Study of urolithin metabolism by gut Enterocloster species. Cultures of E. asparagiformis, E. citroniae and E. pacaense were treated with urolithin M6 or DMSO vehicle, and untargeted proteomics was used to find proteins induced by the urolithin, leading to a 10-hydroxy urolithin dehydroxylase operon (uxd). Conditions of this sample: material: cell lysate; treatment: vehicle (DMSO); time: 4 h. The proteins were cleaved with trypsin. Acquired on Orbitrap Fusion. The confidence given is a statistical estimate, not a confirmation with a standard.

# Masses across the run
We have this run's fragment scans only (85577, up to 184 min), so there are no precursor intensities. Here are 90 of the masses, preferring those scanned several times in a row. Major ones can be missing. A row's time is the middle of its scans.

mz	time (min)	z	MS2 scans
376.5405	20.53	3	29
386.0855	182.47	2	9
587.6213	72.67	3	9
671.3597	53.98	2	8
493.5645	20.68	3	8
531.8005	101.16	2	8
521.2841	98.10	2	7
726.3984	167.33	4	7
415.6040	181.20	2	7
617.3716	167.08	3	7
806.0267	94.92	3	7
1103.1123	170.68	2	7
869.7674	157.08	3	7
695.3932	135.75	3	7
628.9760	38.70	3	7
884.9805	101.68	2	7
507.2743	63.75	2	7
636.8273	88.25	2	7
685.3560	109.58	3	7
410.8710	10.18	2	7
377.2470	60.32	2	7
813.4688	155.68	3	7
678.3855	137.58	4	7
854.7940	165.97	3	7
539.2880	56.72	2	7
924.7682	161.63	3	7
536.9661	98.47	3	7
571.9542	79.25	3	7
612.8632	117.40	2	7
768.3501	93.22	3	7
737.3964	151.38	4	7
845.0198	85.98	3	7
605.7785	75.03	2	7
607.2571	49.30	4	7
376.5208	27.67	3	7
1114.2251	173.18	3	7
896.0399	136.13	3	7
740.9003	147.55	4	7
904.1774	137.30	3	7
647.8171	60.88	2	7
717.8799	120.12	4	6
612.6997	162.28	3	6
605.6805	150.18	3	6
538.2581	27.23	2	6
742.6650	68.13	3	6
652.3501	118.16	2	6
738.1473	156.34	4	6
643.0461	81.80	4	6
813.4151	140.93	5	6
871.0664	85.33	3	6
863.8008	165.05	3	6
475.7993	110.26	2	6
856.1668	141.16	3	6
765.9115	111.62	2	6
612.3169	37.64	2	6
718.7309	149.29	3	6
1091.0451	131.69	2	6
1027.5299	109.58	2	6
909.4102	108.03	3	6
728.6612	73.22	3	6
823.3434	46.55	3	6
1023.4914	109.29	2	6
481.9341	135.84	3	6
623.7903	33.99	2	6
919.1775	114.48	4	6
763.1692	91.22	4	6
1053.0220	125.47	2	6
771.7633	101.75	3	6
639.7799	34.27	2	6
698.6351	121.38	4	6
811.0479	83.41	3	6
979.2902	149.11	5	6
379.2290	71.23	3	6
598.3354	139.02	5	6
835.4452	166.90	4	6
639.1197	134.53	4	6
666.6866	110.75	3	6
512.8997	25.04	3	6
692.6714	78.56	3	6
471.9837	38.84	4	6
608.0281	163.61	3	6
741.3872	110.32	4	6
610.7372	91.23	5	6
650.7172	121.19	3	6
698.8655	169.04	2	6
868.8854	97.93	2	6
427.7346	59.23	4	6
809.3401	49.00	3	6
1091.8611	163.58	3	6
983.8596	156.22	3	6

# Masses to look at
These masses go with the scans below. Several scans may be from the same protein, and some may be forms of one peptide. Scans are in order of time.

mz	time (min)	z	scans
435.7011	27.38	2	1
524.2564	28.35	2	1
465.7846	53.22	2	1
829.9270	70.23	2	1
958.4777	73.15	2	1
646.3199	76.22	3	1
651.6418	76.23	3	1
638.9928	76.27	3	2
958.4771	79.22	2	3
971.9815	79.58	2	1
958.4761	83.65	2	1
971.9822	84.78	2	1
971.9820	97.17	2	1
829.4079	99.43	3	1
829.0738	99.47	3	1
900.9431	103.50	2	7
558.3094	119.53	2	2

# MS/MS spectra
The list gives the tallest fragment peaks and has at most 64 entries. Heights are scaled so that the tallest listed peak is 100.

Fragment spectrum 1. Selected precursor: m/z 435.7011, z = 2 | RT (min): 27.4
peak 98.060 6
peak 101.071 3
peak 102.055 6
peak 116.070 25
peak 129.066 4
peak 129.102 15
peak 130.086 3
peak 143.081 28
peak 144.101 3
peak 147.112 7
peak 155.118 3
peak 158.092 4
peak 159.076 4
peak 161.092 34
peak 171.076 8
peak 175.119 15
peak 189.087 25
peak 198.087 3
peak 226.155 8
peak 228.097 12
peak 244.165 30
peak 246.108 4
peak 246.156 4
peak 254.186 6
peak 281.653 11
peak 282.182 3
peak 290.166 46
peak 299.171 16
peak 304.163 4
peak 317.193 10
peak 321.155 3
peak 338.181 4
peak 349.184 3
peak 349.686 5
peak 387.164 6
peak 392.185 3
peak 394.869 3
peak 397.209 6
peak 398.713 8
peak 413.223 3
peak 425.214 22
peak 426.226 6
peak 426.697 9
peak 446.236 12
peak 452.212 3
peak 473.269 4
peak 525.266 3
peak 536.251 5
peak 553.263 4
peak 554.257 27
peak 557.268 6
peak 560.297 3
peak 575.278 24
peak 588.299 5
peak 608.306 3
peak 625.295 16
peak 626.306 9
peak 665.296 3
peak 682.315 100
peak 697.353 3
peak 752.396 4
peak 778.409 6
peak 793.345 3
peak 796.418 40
Rank 1: STGAESYR
Probability: 0.99
Fragment assignments: internal-GA-CO = 101.071; imm E = 102.055; internal-GA = 129.066; y1-NH3 = 158.092; internal-TG = 159.076; a2 = 161.092; b2-H2O = 171.076; y1 = 175.119; b2 = 189.087; b3-H2O = 228.097; b3 = 246.108; y2-NH3 = 321.155; y2 = 338.181; y7++ = 392.185; y3 = 425.214; prec-H2O++ = 426.697; y4 = 554.257; y5 = 625.295; y6 = 682.315

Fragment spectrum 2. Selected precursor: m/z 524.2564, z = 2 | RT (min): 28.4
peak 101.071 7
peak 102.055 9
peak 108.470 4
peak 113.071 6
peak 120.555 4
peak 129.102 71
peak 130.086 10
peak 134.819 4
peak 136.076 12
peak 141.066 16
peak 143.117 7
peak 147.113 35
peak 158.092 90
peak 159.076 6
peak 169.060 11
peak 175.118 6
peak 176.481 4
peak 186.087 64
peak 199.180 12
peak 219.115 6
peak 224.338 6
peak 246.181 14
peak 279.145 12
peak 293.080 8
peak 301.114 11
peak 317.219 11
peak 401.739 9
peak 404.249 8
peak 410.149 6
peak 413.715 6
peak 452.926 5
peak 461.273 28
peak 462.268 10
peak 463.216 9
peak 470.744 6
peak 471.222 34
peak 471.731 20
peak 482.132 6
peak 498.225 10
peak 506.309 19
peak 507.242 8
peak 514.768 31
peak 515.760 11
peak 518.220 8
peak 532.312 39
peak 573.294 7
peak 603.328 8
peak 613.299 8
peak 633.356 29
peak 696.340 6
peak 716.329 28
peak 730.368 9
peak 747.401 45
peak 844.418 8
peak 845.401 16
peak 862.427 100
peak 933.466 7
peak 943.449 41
Rank 1: NADNTAGSGLK
Probability: 0.99
Fragment assignments: y1-H2O = 129.102; y1-NH3 = 130.086; y1 = 147.113; a2 = 158.092; b2-NH3 = 169.060; b2 = 186.087; b3 = 301.114; y3 = 317.219; y4 = 404.249; y5 = 461.273; y6 = 532.312; y7 = 633.356; y8-NH3 = 730.368; y8 = 747.401; y9-H2O = 844.418; y9-NH3 = 845.401; y9 = 862.427; y10 = 933.466

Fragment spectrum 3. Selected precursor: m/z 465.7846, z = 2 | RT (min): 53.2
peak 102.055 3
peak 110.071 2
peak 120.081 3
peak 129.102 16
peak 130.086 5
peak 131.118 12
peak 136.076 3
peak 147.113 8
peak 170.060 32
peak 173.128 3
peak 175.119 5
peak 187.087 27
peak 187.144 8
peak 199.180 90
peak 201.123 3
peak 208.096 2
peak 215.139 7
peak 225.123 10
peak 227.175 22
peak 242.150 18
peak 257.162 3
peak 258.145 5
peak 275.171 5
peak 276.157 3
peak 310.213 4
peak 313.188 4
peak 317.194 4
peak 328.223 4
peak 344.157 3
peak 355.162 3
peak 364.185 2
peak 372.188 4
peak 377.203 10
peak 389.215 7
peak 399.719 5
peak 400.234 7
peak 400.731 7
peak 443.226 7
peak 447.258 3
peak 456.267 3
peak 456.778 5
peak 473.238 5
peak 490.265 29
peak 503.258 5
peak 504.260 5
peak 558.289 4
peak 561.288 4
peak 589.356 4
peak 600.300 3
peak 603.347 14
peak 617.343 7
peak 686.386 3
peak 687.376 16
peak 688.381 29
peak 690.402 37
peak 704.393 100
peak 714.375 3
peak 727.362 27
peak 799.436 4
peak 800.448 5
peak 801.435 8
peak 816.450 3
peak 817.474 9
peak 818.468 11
Rank 1: IITITNQK
Probability: 0.99
Fragment assignments: y1-H2O = 129.102; y1-NH3 = 130.086; y1 = 147.113; internal-IT-CO = 187.144; a2 = 199.180; internal-IT = 215.139; b2 = 227.175; y2-H2O = 257.162; y2-NH3 = 258.145; y2 = 275.171; b3-H2O = 310.213; b3 = 328.223; internal-TNQ = 344.157; y3-NH3 = 372.188; y3 = 389.215; y7-H2O++ = 400.234; y7-NH3++ = 400.731; prec-H2O++ = 456.778; y4-NH3 = 473.238; y4 = 490.265; y5 = 603.347; y6-H2O = 686.386; y6 = 704.393; y7-NH3 = 800.448; y7 = 817.474
Probably co-isolated: IQALADAAR (2+, m/z 464.76): y1 = 175.119; b2 = 242.150; b3 = 313.188; y3 = 317.194; y5 = 503.258; y7 = 687.376

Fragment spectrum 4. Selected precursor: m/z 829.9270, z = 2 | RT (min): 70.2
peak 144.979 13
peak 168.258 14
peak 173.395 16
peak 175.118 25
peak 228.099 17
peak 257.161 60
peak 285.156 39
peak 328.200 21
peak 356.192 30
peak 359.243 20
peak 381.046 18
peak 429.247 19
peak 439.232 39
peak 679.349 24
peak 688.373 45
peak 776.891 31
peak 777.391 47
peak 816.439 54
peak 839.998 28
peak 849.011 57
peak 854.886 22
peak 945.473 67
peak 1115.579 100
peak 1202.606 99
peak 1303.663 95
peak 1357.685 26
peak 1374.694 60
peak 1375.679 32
Rank 1: AGGVATSGLEQSQNALR
Probability: 0.99
Fragment assignments: y1 = 175.118; a4 = 257.161; b4 = 285.156; a5 = 328.200; b5 = 356.192; y3 = 359.243; b6-H2O = 439.232; y6 = 688.373; y7 = 816.439; y8 = 945.473; y10 = 1115.579; y11 = 1202.606; y12 = 1303.663; y13 = 1374.694

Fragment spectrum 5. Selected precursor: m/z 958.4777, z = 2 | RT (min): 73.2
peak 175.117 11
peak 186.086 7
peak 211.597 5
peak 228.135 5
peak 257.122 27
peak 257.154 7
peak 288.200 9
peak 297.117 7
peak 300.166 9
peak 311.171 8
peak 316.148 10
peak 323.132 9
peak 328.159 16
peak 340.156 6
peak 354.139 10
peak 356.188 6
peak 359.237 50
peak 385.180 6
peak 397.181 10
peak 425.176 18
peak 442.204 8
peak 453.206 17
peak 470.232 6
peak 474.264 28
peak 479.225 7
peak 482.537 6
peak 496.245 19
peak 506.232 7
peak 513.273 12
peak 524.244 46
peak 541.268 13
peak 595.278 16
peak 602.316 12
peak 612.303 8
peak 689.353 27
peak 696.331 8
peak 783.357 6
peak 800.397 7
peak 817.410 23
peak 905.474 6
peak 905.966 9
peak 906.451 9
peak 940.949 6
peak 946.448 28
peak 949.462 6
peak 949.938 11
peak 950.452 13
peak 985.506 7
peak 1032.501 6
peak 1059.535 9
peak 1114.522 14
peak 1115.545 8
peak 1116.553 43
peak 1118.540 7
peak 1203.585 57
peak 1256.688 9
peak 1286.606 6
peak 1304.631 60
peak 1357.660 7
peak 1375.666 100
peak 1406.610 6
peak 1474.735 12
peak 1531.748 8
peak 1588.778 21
Rank 1: AANAGGVATSGLEQSQN[+0.9840]ALR
Probability: 0.99
Fragment assignments: y1 = 175.117; internal-AN = 186.086; b3 = 257.122; y2 = 288.200; a4 = 300.166; b4 = 328.159; y3 = 359.237; b5 = 385.180; b6-NH3 = 425.176; b6 = 442.204; y4 = 474.264; a7 = 513.273; b7-NH3 = 524.244; b7 = 541.268; b8-NH3 = 595.278; y5 = 602.316; b8 = 612.303; y6 = 689.353; b9-NH3 = 696.331; b10-NH3 = 783.357; y7 = 817.410; y8 = 946.448; prec-H2O++ = 949.462; y9 = 1059.535; y10 = 1116.553; y11 = 1203.585; y12 = 1304.631; y13-H2O = 1357.660; y13 = 1375.666; y14 = 1474.735; y15 = 1531.748; y16 = 1588.778

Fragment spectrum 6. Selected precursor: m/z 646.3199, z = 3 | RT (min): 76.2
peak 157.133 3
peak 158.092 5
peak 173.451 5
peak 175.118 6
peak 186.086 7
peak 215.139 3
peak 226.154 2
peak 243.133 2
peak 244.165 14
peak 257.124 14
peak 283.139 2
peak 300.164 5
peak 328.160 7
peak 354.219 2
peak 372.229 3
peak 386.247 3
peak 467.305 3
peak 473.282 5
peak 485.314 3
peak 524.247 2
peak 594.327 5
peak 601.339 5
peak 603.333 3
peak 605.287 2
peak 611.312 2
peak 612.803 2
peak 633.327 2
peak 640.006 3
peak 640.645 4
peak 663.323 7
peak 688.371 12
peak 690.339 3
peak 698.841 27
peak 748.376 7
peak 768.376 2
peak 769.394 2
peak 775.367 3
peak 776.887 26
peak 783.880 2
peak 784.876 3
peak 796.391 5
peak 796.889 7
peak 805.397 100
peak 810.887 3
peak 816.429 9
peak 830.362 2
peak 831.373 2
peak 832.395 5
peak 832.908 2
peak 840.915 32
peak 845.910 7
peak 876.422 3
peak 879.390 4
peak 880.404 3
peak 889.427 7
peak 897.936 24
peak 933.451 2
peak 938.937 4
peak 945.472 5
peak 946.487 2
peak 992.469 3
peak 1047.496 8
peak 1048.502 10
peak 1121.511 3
Rank 1: unassigned

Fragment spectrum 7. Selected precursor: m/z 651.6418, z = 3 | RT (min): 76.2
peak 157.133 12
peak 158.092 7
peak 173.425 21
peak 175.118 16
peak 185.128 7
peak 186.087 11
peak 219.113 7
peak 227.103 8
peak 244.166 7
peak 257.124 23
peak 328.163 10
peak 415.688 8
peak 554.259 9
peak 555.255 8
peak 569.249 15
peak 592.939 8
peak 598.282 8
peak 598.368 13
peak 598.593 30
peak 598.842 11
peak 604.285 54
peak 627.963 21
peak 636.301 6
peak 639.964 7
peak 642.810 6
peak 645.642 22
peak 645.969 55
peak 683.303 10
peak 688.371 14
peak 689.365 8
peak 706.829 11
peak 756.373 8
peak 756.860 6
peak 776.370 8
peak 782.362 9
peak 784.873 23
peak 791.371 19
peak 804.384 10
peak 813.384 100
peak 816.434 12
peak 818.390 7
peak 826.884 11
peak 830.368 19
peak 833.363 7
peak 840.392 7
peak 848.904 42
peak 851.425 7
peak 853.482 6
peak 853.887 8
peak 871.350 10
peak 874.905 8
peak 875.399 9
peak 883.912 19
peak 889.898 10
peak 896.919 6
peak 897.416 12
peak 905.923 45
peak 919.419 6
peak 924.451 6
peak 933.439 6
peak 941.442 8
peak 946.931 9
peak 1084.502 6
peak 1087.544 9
Against scan 5, this peptide measures about 36.96 Da heavier. Shared peaks include scan 5's b3, b4 and y1.
Rank 1: AANAGGVATSGLEQSQNALR and a calcium ion in place of two protons (+37.947 Da), position not fixed by the fragments
Probability: 0.90
Fragment assignments: internal-AL-CO = 157.133; y1-NH3 = 158.092; y1 = 175.118; internal-AL = 185.128; internal-AN = 186.087; b3 = 257.124; b4 = 328.163; y18+++ = 604.285; y19+++ = 627.963; prec-H2O+++ = 645.642; prec-NH3+++ = 645.969; y6 = 688.371; y13++ = 706.829; y15++ = 784.873; y16-H2O++ = 804.384; y16++ = 813.384; y7 = 816.434; b11-NH3 = 840.392; y17++ = 848.904; y18-H2O++ = 896.919; y18-NH3++ = 897.416; y18++ = 905.923; y19++ = 941.442

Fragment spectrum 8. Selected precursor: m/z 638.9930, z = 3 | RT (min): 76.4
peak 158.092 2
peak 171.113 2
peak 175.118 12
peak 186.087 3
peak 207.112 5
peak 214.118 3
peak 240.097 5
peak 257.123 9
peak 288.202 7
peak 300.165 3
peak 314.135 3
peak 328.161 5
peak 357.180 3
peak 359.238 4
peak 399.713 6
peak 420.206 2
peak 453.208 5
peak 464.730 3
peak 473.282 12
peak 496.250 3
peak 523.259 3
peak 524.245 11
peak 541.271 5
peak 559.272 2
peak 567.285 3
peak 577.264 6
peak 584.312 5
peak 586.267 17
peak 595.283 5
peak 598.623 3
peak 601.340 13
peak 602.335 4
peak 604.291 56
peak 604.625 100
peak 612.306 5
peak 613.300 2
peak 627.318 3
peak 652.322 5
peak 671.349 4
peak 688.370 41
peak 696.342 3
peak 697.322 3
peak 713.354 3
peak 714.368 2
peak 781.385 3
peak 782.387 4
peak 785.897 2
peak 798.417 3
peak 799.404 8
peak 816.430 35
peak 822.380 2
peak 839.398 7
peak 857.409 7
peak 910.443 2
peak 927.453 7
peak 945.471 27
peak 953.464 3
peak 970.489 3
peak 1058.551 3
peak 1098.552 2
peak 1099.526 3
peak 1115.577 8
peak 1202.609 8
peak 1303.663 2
Relative to scan 5, this peptide measures about 0.98 Da lighter. The peaks in common include that scan's b3, b4, b7, b8, y1, y2 and y3. Moved by the same mass: that scan's y4 to 473.282, y5 to 601.340, y6 to 688.370, y7 to 816.430, y8 to 945.471.
Rank 1: AANAGGVATSGLEQSQNALR
Probability: 0.99
Fragment assignments: y1-NH3 = 158.092; internal-VA = 171.113; y1 = 175.118; internal-AN = 186.087; internal-GGV = 214.118; b3-NH3 = 240.097; b3 = 257.123; y2 = 288.202; a4 = 300.165; b4 = 328.161; y3 = 359.238; y7-H2O++ = 399.713; y8-NH3++ = 464.730; y4 = 473.282; b7-H2O = 523.259; b7-NH3 = 524.245; b7 = 541.271; y5-NH3 = 584.312; b8-NH3 = 595.283; y5 = 601.340; b8 = 612.306; y6-NH3 = 671.349; y6 = 688.370; b9 = 713.354; y16-NH3++ = 785.897; y7-H2O = 798.417; y7-NH3 = 799.404; y7 = 816.430; b11-H2O = 839.398; b11 = 857.409; y8-H2O = 927.453; y8 = 945.471; b12-NH3 = 953.464; b12 = 970.489; y9 = 1058.551; y10-NH3 = 1098.552; b13 = 1099.526; y10 = 1115.577; y11 = 1202.609; y12 = 1303.663

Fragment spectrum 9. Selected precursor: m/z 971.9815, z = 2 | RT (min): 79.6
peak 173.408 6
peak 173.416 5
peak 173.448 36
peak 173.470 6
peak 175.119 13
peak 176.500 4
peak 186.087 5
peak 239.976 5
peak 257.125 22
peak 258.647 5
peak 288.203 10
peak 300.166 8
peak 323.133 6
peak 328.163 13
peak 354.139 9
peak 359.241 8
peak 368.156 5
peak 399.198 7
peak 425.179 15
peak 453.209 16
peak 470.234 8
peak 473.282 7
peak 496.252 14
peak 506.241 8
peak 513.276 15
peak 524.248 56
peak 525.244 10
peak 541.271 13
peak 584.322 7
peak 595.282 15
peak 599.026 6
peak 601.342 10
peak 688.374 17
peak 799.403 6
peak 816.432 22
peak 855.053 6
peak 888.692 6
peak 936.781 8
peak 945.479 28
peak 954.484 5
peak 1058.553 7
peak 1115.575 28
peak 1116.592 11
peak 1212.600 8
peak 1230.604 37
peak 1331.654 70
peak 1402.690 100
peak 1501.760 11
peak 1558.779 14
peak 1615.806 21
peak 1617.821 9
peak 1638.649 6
Relative to scan 8, the neutral mass is about 27.99 Da heavier. Recurring here: that scan's y3, y4, y5, y6, y7, y8, y9 and y10. Moved by the same mass: that scan's y11 to 1230.604, y12 to 1331.654.
Rank 1: AANAGGVATS[+27.9949]GLEQSQNALR
Probability: 0.90
Fragment assignments: y1 = 175.119; internal-AN = 186.087; b3 = 257.125; y2 = 288.203; a4 = 300.166; b4 = 328.163; y3 = 359.241; b5-NH3 = 368.156; b6-NH3 = 425.179; y4 = 473.282; a7 = 513.276; b7-NH3 = 524.248; b7 = 541.271; b8-NH3 = 595.282; y5 = 601.342; y6 = 688.374; y7-NH3 = 799.403; y7 = 816.432; y8 = 945.479; y9 = 1058.553; y10 = 1115.575; y11-H2O = 1212.600; y11 = 1230.604; y12 = 1331.654; y13 = 1402.690; y14 = 1501.760; y15 = 1558.779; y16 = 1615.806

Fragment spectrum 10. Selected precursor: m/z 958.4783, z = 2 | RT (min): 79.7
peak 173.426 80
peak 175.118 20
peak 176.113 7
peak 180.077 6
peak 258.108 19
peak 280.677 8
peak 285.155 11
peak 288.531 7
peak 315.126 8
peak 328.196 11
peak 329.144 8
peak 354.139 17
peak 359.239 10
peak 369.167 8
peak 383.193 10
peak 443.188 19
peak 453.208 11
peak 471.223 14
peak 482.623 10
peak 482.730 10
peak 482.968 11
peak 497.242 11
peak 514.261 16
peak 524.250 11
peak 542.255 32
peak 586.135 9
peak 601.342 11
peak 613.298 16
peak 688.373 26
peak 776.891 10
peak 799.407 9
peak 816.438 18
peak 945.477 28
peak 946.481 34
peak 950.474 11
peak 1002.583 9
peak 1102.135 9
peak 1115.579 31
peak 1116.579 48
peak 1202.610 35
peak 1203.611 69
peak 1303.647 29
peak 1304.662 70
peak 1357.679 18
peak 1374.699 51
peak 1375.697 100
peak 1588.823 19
Against scan 8, this peptide measures about 0.98 Da heavier. Shared peaks include scan 8's y3, y5, y6, y7, y8, y10, y11 and y12. Moved by the same mass: that scan's b3 to 258.108, b4 to 329.144, b7 to 542.255, b8 to 613.298.
Rank 1: AAN[+0.9840]AGGVATSGLEQSQNALR
Probability: 0.95
Fragment assignments: y1 = 175.118; b3 = 258.108; internal-AGGV = 285.155; b4 = 329.144; y3 = 359.239; b6 = 443.188; a7 = 514.261; b7-H2O = 524.250; b7 = 542.255; y5 = 601.342; b8 = 613.298; y6 = 688.373; y7-NH3 = 799.407; y7 = 816.438; y8 = 945.477; y10 = 1115.579; y11 = 1202.610; y12 = 1303.647; y13-NH3 = 1357.679; y13 = 1374.699

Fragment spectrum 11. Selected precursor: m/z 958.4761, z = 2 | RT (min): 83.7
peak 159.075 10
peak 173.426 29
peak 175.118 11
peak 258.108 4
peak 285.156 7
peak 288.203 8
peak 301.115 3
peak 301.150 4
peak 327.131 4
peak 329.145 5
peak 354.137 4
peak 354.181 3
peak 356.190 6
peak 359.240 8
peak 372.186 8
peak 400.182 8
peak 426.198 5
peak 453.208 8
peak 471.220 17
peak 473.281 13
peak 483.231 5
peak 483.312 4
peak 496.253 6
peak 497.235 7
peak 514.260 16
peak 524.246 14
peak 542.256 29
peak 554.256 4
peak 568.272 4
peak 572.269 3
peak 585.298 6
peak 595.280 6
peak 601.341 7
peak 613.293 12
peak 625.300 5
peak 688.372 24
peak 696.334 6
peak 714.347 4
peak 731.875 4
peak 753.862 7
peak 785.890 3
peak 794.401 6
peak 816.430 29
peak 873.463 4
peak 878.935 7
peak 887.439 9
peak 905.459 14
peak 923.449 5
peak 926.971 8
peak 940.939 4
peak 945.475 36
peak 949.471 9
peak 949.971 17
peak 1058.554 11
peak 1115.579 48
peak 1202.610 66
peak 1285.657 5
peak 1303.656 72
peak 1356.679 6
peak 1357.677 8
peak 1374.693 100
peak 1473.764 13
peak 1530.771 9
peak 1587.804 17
The same precursor as scan 5, but 10 min later. A modification may sit on another residue here, which would move the fragments between the two sites. Shared peaks include that scan's y1, y2 and y3.
Rank 1: AAN[+0.9840]AGGVATSGLEQSQNALR
Probability: 0.98
Fragment assignments: y1 = 175.118; b3 = 258.108; internal-AGGV = 285.156; y2 = 288.203; internal-N[+0.9840]AGG = 301.115; a4 = 301.150; b4 = 329.145; y3 = 359.240; y4 = 473.281; a7 = 514.260; b7-H2O = 524.246; b7 = 542.256; a8 = 585.298; b8-H2O = 595.280; y5 = 601.341; b8 = 613.293; y6 = 688.372; b9-H2O = 696.334; b9 = 714.347; y16-NH3++ = 785.890; y16++ = 794.401; y7 = 816.430; y18++ = 887.439; y8 = 945.475; prec-H2O++ = 949.471; prec-NH3++ = 949.971; y9 = 1058.554; y10 = 1115.579; y11 = 1202.610; y12-H2O = 1285.657; y12 = 1303.656; y13-H2O = 1356.679; y13-NH3 = 1357.677; y13 = 1374.693; y14 = 1473.764; y16 = 1587.804

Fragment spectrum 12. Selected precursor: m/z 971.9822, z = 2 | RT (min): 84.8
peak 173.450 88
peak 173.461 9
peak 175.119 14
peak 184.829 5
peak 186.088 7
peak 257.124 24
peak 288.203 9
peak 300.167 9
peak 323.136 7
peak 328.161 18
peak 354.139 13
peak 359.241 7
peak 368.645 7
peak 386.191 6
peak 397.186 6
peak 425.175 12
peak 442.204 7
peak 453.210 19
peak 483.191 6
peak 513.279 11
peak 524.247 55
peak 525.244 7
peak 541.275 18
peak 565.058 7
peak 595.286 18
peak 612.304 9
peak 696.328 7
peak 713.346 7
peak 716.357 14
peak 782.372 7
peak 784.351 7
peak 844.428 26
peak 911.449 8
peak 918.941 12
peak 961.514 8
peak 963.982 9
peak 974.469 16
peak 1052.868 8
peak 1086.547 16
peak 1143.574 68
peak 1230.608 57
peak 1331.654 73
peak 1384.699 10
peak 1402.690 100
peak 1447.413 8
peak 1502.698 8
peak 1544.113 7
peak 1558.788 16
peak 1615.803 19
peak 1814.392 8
Same precursor as scan 9, but 5 min later. A modification may sit on another residue here, which would move the fragments between the two sites. Shared peaks include that scan's y1, y2, y3, y11, y12, y13, y15 and y16.
Rank 1: AANAGGVATSGLEQS[+27.9949]QNALR
Probability: 0.85
Fragment assignments: y1 = 175.119; internal-AN = 186.088; b3 = 257.124; y2 = 288.203; a4 = 300.167; b4 = 328.161; y3 = 359.241; b6-NH3 = 425.175; b6 = 442.204; a7 = 513.279; b7-NH3 = 524.247; b7 = 541.275; b8-NH3 = 595.286; b8 = 612.304; b9-NH3 = 696.328; b10-H2O = 782.372; y7 = 844.428; y9 = 1086.547; y10 = 1143.574; y11 = 1230.608; y12 = 1331.654; y13 = 1402.690; y15 = 1558.788; y16 = 1615.803

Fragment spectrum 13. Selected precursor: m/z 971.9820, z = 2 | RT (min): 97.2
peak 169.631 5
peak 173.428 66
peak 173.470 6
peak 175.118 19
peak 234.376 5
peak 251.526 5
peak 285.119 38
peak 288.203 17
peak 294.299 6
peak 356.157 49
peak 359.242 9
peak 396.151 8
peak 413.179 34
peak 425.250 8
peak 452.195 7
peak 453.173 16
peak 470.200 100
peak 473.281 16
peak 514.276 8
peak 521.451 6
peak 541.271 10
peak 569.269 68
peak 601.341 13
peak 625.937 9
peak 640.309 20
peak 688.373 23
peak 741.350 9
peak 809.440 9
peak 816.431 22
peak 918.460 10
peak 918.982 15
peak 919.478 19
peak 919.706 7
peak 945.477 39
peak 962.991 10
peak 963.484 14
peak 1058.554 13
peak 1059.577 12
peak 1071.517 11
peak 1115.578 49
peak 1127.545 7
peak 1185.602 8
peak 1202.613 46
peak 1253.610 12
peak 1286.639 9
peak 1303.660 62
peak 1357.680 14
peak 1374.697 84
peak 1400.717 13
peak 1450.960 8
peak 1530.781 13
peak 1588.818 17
Same precursor as scan 12, but 12 min later. A modification may sit on another residue here, which would move the fragments between the two sites. Shared peaks include that scan's y1, y2 and y3.
Rank 1: [+27.9949]-AANAGGVATSGLEQSQNALR
Probability: 0.85
Fragment assignments: y1 = 175.118; b3 = 285.119; y2 = 288.203; b4 = 356.157; y3 = 359.242; b5-NH3 = 396.151; b5 = 413.179; b6-H2O = 452.195; b6-NH3 = 453.173; b6 = 470.200; y4 = 473.281; a7 = 541.271; b7 = 569.269; y5 = 601.341; b8 = 640.309; y6 = 688.373; b9 = 741.350; y7 = 816.431; y8 = 945.477; y9 = 1058.554; y10 = 1115.578; b13 = 1127.545; y11-NH3 = 1185.602; y11 = 1202.613; y12-NH3 = 1286.639; y12 = 1303.660; y13-NH3 = 1357.680; y13 = 1374.697; y15 = 1530.781

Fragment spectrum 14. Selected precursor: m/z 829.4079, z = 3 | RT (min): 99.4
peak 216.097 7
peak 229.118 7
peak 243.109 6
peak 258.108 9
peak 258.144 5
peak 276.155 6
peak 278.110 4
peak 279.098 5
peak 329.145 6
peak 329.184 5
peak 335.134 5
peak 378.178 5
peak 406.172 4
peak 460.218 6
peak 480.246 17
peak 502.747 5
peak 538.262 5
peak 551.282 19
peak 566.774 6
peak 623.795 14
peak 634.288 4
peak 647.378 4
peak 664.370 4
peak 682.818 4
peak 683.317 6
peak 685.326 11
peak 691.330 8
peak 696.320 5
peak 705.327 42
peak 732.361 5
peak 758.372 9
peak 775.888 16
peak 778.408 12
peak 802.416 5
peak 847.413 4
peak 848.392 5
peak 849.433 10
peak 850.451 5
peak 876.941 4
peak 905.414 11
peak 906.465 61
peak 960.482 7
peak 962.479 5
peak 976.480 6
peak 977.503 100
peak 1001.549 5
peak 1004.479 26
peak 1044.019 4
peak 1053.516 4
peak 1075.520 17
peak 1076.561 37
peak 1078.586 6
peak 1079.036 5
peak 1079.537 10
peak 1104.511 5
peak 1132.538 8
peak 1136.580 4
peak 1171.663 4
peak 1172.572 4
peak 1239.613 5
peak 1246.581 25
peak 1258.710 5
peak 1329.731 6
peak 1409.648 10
Rank 1: AADAAERYGVAGNYVAGANIAGFEK via the M+1 peak
Probability: 0.99
Fragment assignments: internal-AGN = 243.109; b3 = 258.108; y2-H2O = 258.144; y2 = 276.155; b4 = 329.145; internal-GNY = 335.134; internal-AGNY = 406.172; y4 = 480.246; b10++ = 502.747; b11++ = 538.262; y5 = 551.282; b12++ = 566.774; b13++ = 623.795; y6 = 664.370; b7 = 685.326; b14-H2O++ = 696.320; b14++ = 705.327; y15-H2O++ = 732.361; y7 = 778.408; b8 = 848.392; y8 = 849.433; b9 = 905.414; y9 = 906.465; y10-NH3 = 960.482; a10 = 976.480; y10 = 977.503; b10 = 1004.479; b11 = 1075.520; y11 = 1076.561; y21++ = 1079.036; y21++ isotope = 1079.537; b12 = 1132.538; b13 = 1246.581; b14 = 1409.648

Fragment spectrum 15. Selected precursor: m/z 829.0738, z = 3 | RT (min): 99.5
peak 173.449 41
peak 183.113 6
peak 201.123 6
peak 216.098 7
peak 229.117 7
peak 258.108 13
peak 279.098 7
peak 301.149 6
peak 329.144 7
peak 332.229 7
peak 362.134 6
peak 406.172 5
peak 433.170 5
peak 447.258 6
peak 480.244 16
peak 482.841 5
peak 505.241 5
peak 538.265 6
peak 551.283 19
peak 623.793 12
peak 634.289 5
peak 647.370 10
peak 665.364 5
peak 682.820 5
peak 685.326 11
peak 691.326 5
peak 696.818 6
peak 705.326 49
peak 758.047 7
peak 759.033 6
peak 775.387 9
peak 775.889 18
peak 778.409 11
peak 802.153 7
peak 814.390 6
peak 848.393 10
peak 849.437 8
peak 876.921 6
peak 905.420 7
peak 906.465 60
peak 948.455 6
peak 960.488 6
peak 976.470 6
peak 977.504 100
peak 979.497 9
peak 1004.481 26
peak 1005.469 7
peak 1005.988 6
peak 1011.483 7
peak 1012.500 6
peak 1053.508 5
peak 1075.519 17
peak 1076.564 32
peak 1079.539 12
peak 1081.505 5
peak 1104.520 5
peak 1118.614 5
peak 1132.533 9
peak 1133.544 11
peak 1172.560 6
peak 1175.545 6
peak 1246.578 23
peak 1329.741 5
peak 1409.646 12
Rank 1: AADAAERYGVAGNYVAGANIAGFEK
Probability: 0.99
Fragment assignments: b3 = 258.108; a4 = 301.149; b4 = 329.144; internal-AGNY = 406.172; y4 = 480.244; b11++ = 538.265; y5 = 551.283; b13++ = 623.793; b7 = 685.326; b14-NH3++ = 696.818; b14++ = 705.326; y7 = 778.409; b8 = 848.393; y8 = 849.437; b9 = 905.420; y9 = 906.465; y10-NH3 = 960.488; y10 = 977.504; b10 = 1004.481; b11 = 1075.519; y11 = 1076.564; b12 = 1132.533; b12 isotope = 1133.544; b13 = 1246.578; b14 = 1409.646

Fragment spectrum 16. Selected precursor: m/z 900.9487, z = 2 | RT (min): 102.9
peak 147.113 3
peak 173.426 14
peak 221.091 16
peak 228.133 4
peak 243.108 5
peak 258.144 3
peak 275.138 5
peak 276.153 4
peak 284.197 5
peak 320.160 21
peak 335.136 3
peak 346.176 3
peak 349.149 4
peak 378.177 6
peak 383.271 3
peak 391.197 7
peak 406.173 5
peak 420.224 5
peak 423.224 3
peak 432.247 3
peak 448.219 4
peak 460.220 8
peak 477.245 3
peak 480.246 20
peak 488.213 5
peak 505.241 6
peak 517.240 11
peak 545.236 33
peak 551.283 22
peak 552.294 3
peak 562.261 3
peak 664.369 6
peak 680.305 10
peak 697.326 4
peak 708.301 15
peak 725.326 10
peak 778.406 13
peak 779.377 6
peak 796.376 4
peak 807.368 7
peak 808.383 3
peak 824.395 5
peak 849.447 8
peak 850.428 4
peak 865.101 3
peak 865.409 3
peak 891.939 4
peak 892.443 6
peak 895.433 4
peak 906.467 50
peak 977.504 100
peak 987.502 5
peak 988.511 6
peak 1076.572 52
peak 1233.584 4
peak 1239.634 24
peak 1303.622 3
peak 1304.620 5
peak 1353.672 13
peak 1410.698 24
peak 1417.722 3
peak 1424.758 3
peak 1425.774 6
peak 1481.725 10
Relative to scan 15, the neutral mass is about 684.32 Da lighter. The peaks in common include scan 15's y4, y5, y7, y8, y9, y10 and y11. Shifted by that mass: that scan's b10 to 320.160 (b3 here), b11 to 391.197 (b4 here), b12 to 448.219 (b5 here), b13 to 562.261 (b6 here), b14 to 725.326 (b7 here).
Rank 1: YGVAGNYVAGANIAGFEK
Probability: 0.99
Fragment assignments: y1 = 147.113; b2 = 221.091; internal-NI = 228.133; internal-AGN = 243.108; y2-H2O = 258.144; y2 = 276.153; b3 = 320.160; internal-GNY = 335.136; b4 = 391.197; internal-AGNY = 406.173; a5 = 420.224; y3 = 423.224; b5 = 448.219; y4 = 480.246; b6-NH3 = 545.236; y5 = 551.283; b6 = 562.261; y6 = 664.369; a7 = 697.326; b7-NH3 = 708.301; b7 = 725.326; y7 = 778.406; b8-NH3 = 807.368; b8 = 824.395; y8 = 849.447; prec-H2O++ = 891.939; prec-NH3++ = 892.443; b9 = 895.433; y9 = 906.467; y10 = 977.504; y11 = 1076.572; b13-NH3 = 1233.584; y12 = 1239.634; b14-NH3 = 1304.620; y13 = 1353.672; y14 = 1410.698; y15 = 1481.725

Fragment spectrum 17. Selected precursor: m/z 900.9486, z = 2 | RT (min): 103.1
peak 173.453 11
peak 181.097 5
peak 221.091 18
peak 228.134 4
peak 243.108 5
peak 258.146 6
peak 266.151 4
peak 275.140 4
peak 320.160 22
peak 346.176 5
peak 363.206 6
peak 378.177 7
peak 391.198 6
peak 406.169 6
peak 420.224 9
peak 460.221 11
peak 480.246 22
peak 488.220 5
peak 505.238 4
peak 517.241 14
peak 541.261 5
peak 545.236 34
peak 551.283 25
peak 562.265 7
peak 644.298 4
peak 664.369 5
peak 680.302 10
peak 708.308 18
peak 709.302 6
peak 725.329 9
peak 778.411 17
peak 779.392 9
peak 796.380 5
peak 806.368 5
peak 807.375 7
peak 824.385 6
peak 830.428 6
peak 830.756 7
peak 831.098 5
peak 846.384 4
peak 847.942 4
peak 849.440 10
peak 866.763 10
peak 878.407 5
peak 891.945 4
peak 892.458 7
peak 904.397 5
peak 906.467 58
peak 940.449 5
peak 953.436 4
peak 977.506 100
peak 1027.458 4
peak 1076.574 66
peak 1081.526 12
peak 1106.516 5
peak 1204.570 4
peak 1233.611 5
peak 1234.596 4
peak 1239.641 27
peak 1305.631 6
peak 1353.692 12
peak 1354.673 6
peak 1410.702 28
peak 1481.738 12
Same precursor as scan 16 and at about the same time. The peaks in common include scan 16's y8, y9, y10, y11, y12, y13, y14 and y15.
Rank 1: YGVAGNYVAGANIAGFEK
Probability: 0.99
Fragment assignments: b2 = 221.091; internal-NI = 228.134; internal-AGN = 243.108; y2-H2O = 258.146; b3 = 320.160; a4 = 363.206; b4 = 391.198; y4 = 480.246; b6-NH3 = 545.236; y5 = 551.283; b6 = 562.265; y6 = 664.369; b7-NH3 = 708.308; b7 = 725.329; y7 = 778.411; b8-NH3 = 807.375; b8 = 824.385; y8 = 849.440; b9-NH3 = 878.407; prec-H2O++ = 891.945; y9 = 906.467; y10 = 977.506; y11 = 1076.574; y12 = 1239.641; y13 = 1353.692; y14 = 1410.702; y15 = 1481.738

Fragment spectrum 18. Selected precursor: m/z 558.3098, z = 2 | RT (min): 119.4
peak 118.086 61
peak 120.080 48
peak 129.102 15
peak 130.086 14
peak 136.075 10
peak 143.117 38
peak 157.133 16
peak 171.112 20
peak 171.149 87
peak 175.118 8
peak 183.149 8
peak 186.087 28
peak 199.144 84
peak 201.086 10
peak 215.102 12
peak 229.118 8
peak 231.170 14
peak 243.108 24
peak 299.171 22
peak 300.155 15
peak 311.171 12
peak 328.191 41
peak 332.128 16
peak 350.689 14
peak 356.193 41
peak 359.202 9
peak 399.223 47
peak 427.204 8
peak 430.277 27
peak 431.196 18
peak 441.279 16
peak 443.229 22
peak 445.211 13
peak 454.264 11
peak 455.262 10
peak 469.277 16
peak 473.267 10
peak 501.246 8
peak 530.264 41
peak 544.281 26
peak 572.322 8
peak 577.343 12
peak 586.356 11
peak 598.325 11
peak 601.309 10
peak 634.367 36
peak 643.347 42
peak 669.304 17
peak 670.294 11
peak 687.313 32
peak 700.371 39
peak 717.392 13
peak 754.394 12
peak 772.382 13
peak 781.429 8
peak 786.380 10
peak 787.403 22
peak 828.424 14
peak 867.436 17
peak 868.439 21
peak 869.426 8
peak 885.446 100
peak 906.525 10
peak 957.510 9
Rank 1: VVEAMLGQGIV
Probability: 0.99
Fragment assignments: y1 = 118.086; internal-LG-CO = 143.117; internal-LG = 171.112; a2 = 171.149; internal-GQ = 186.087; b2 = 199.144; internal-EA = 201.086; internal-VE = 229.118; y2 = 231.170; internal-GQG = 243.108; internal-LGQ = 299.171; internal-VEA = 300.155; b3 = 328.191; internal-EAM = 332.128; internal-LGQG = 356.193; b4 = 399.223; internal-VEAM = 431.196; internal-EAML = 445.211; y5 = 473.267; b5 = 530.264; y6 = 586.356; b6 = 643.347; b7 = 700.371; y7 = 717.392; b8 = 828.424; b9-H2O = 867.436; b9 = 885.446

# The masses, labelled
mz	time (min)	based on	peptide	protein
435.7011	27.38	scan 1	STGAESYR	Sporulation initiation inhibitor protein Soj (A0A3E2V302)
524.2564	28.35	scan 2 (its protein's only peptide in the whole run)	NADNTAGSGLK	Branched-chain amino acid ABC transporter, permease protein (C0CYR8) (rests on one peptide)
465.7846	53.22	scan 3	IITITNQK	Sporulation initiation inhibitor protein Soj (A0A3E2V302)
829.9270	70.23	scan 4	AGGVATSGLEQSQNALR	Glutamate dehydrogenase (A0A3E2V723)
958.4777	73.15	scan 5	AANAGGVATSGLEQSQN[+0.9840]ALR	Glutamate dehydrogenase (A0A3E2V723)
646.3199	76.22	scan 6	unknown	-
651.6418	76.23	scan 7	AANAGGVATSGLEQSQNALR and a calcium ion in place of two protons (+37.947 Da), position not fixed by the fragments	Glutamate dehydrogenase (A0A3E2V723)
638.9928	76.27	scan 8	AANAGGVATSGLEQSQNALR	Glutamate dehydrogenase (A0A3E2V723)
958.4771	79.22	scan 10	AAN[+0.9840]AGGVATSGLEQSQNALR	Glutamate dehydrogenase (A0A3E2V723)
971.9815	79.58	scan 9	AANAGGVATS[+27.9949]GLEQSQNALR	Glutamate dehydrogenase (A0A3E2V723)
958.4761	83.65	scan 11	AAN[+0.9840]AGGVATSGLEQSQNALR	Glutamate dehydrogenase (A0A3E2V723)
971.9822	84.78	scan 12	AANAGGVATSGLEQS[+27.9949]QNALR	Glutamate dehydrogenase (A0A3E2V723)
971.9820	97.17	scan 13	[+27.9949]-AANAGGVATSGLEQSQNALR	Glutamate dehydrogenase (A0A3E2V723)
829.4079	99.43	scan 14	AADAAERYGVAGNYVAGANIAGFEK via the M+1 peak	Glutamate dehydrogenase (A0A3E2V723)
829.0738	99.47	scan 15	AADAAERYGVAGNYVAGANIAGFEK	Glutamate dehydrogenase (A0A3E2V723)
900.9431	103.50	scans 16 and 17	YGVAGNYVAGANIAGFEK	Glutamate dehydrogenase (A0A3E2V723)
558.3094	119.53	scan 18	VVEAMLGQGIV	Glutamate dehydrogenase (A0A3E2V723)

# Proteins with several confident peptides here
- Scans 1 and 3: 2 peptides of Sporulation initiation inhibitor protein Soj (ABID13_005351, A0A3E2V302, Enterocloster citroniae). These scans cover residues 4-11 and 236-243 of its 256 residues.
- Scans 4, 5, 7, 8, 9, 10, 11, 12, 13, 14, 15, 16, 17 and 18: 5 peptides of Glutamate dehydrogenase (ABID13_005335, A0A3E2V723, Enterocloster citroniae). These scans cover residues 367-386 and 409-444 of its 444 residues.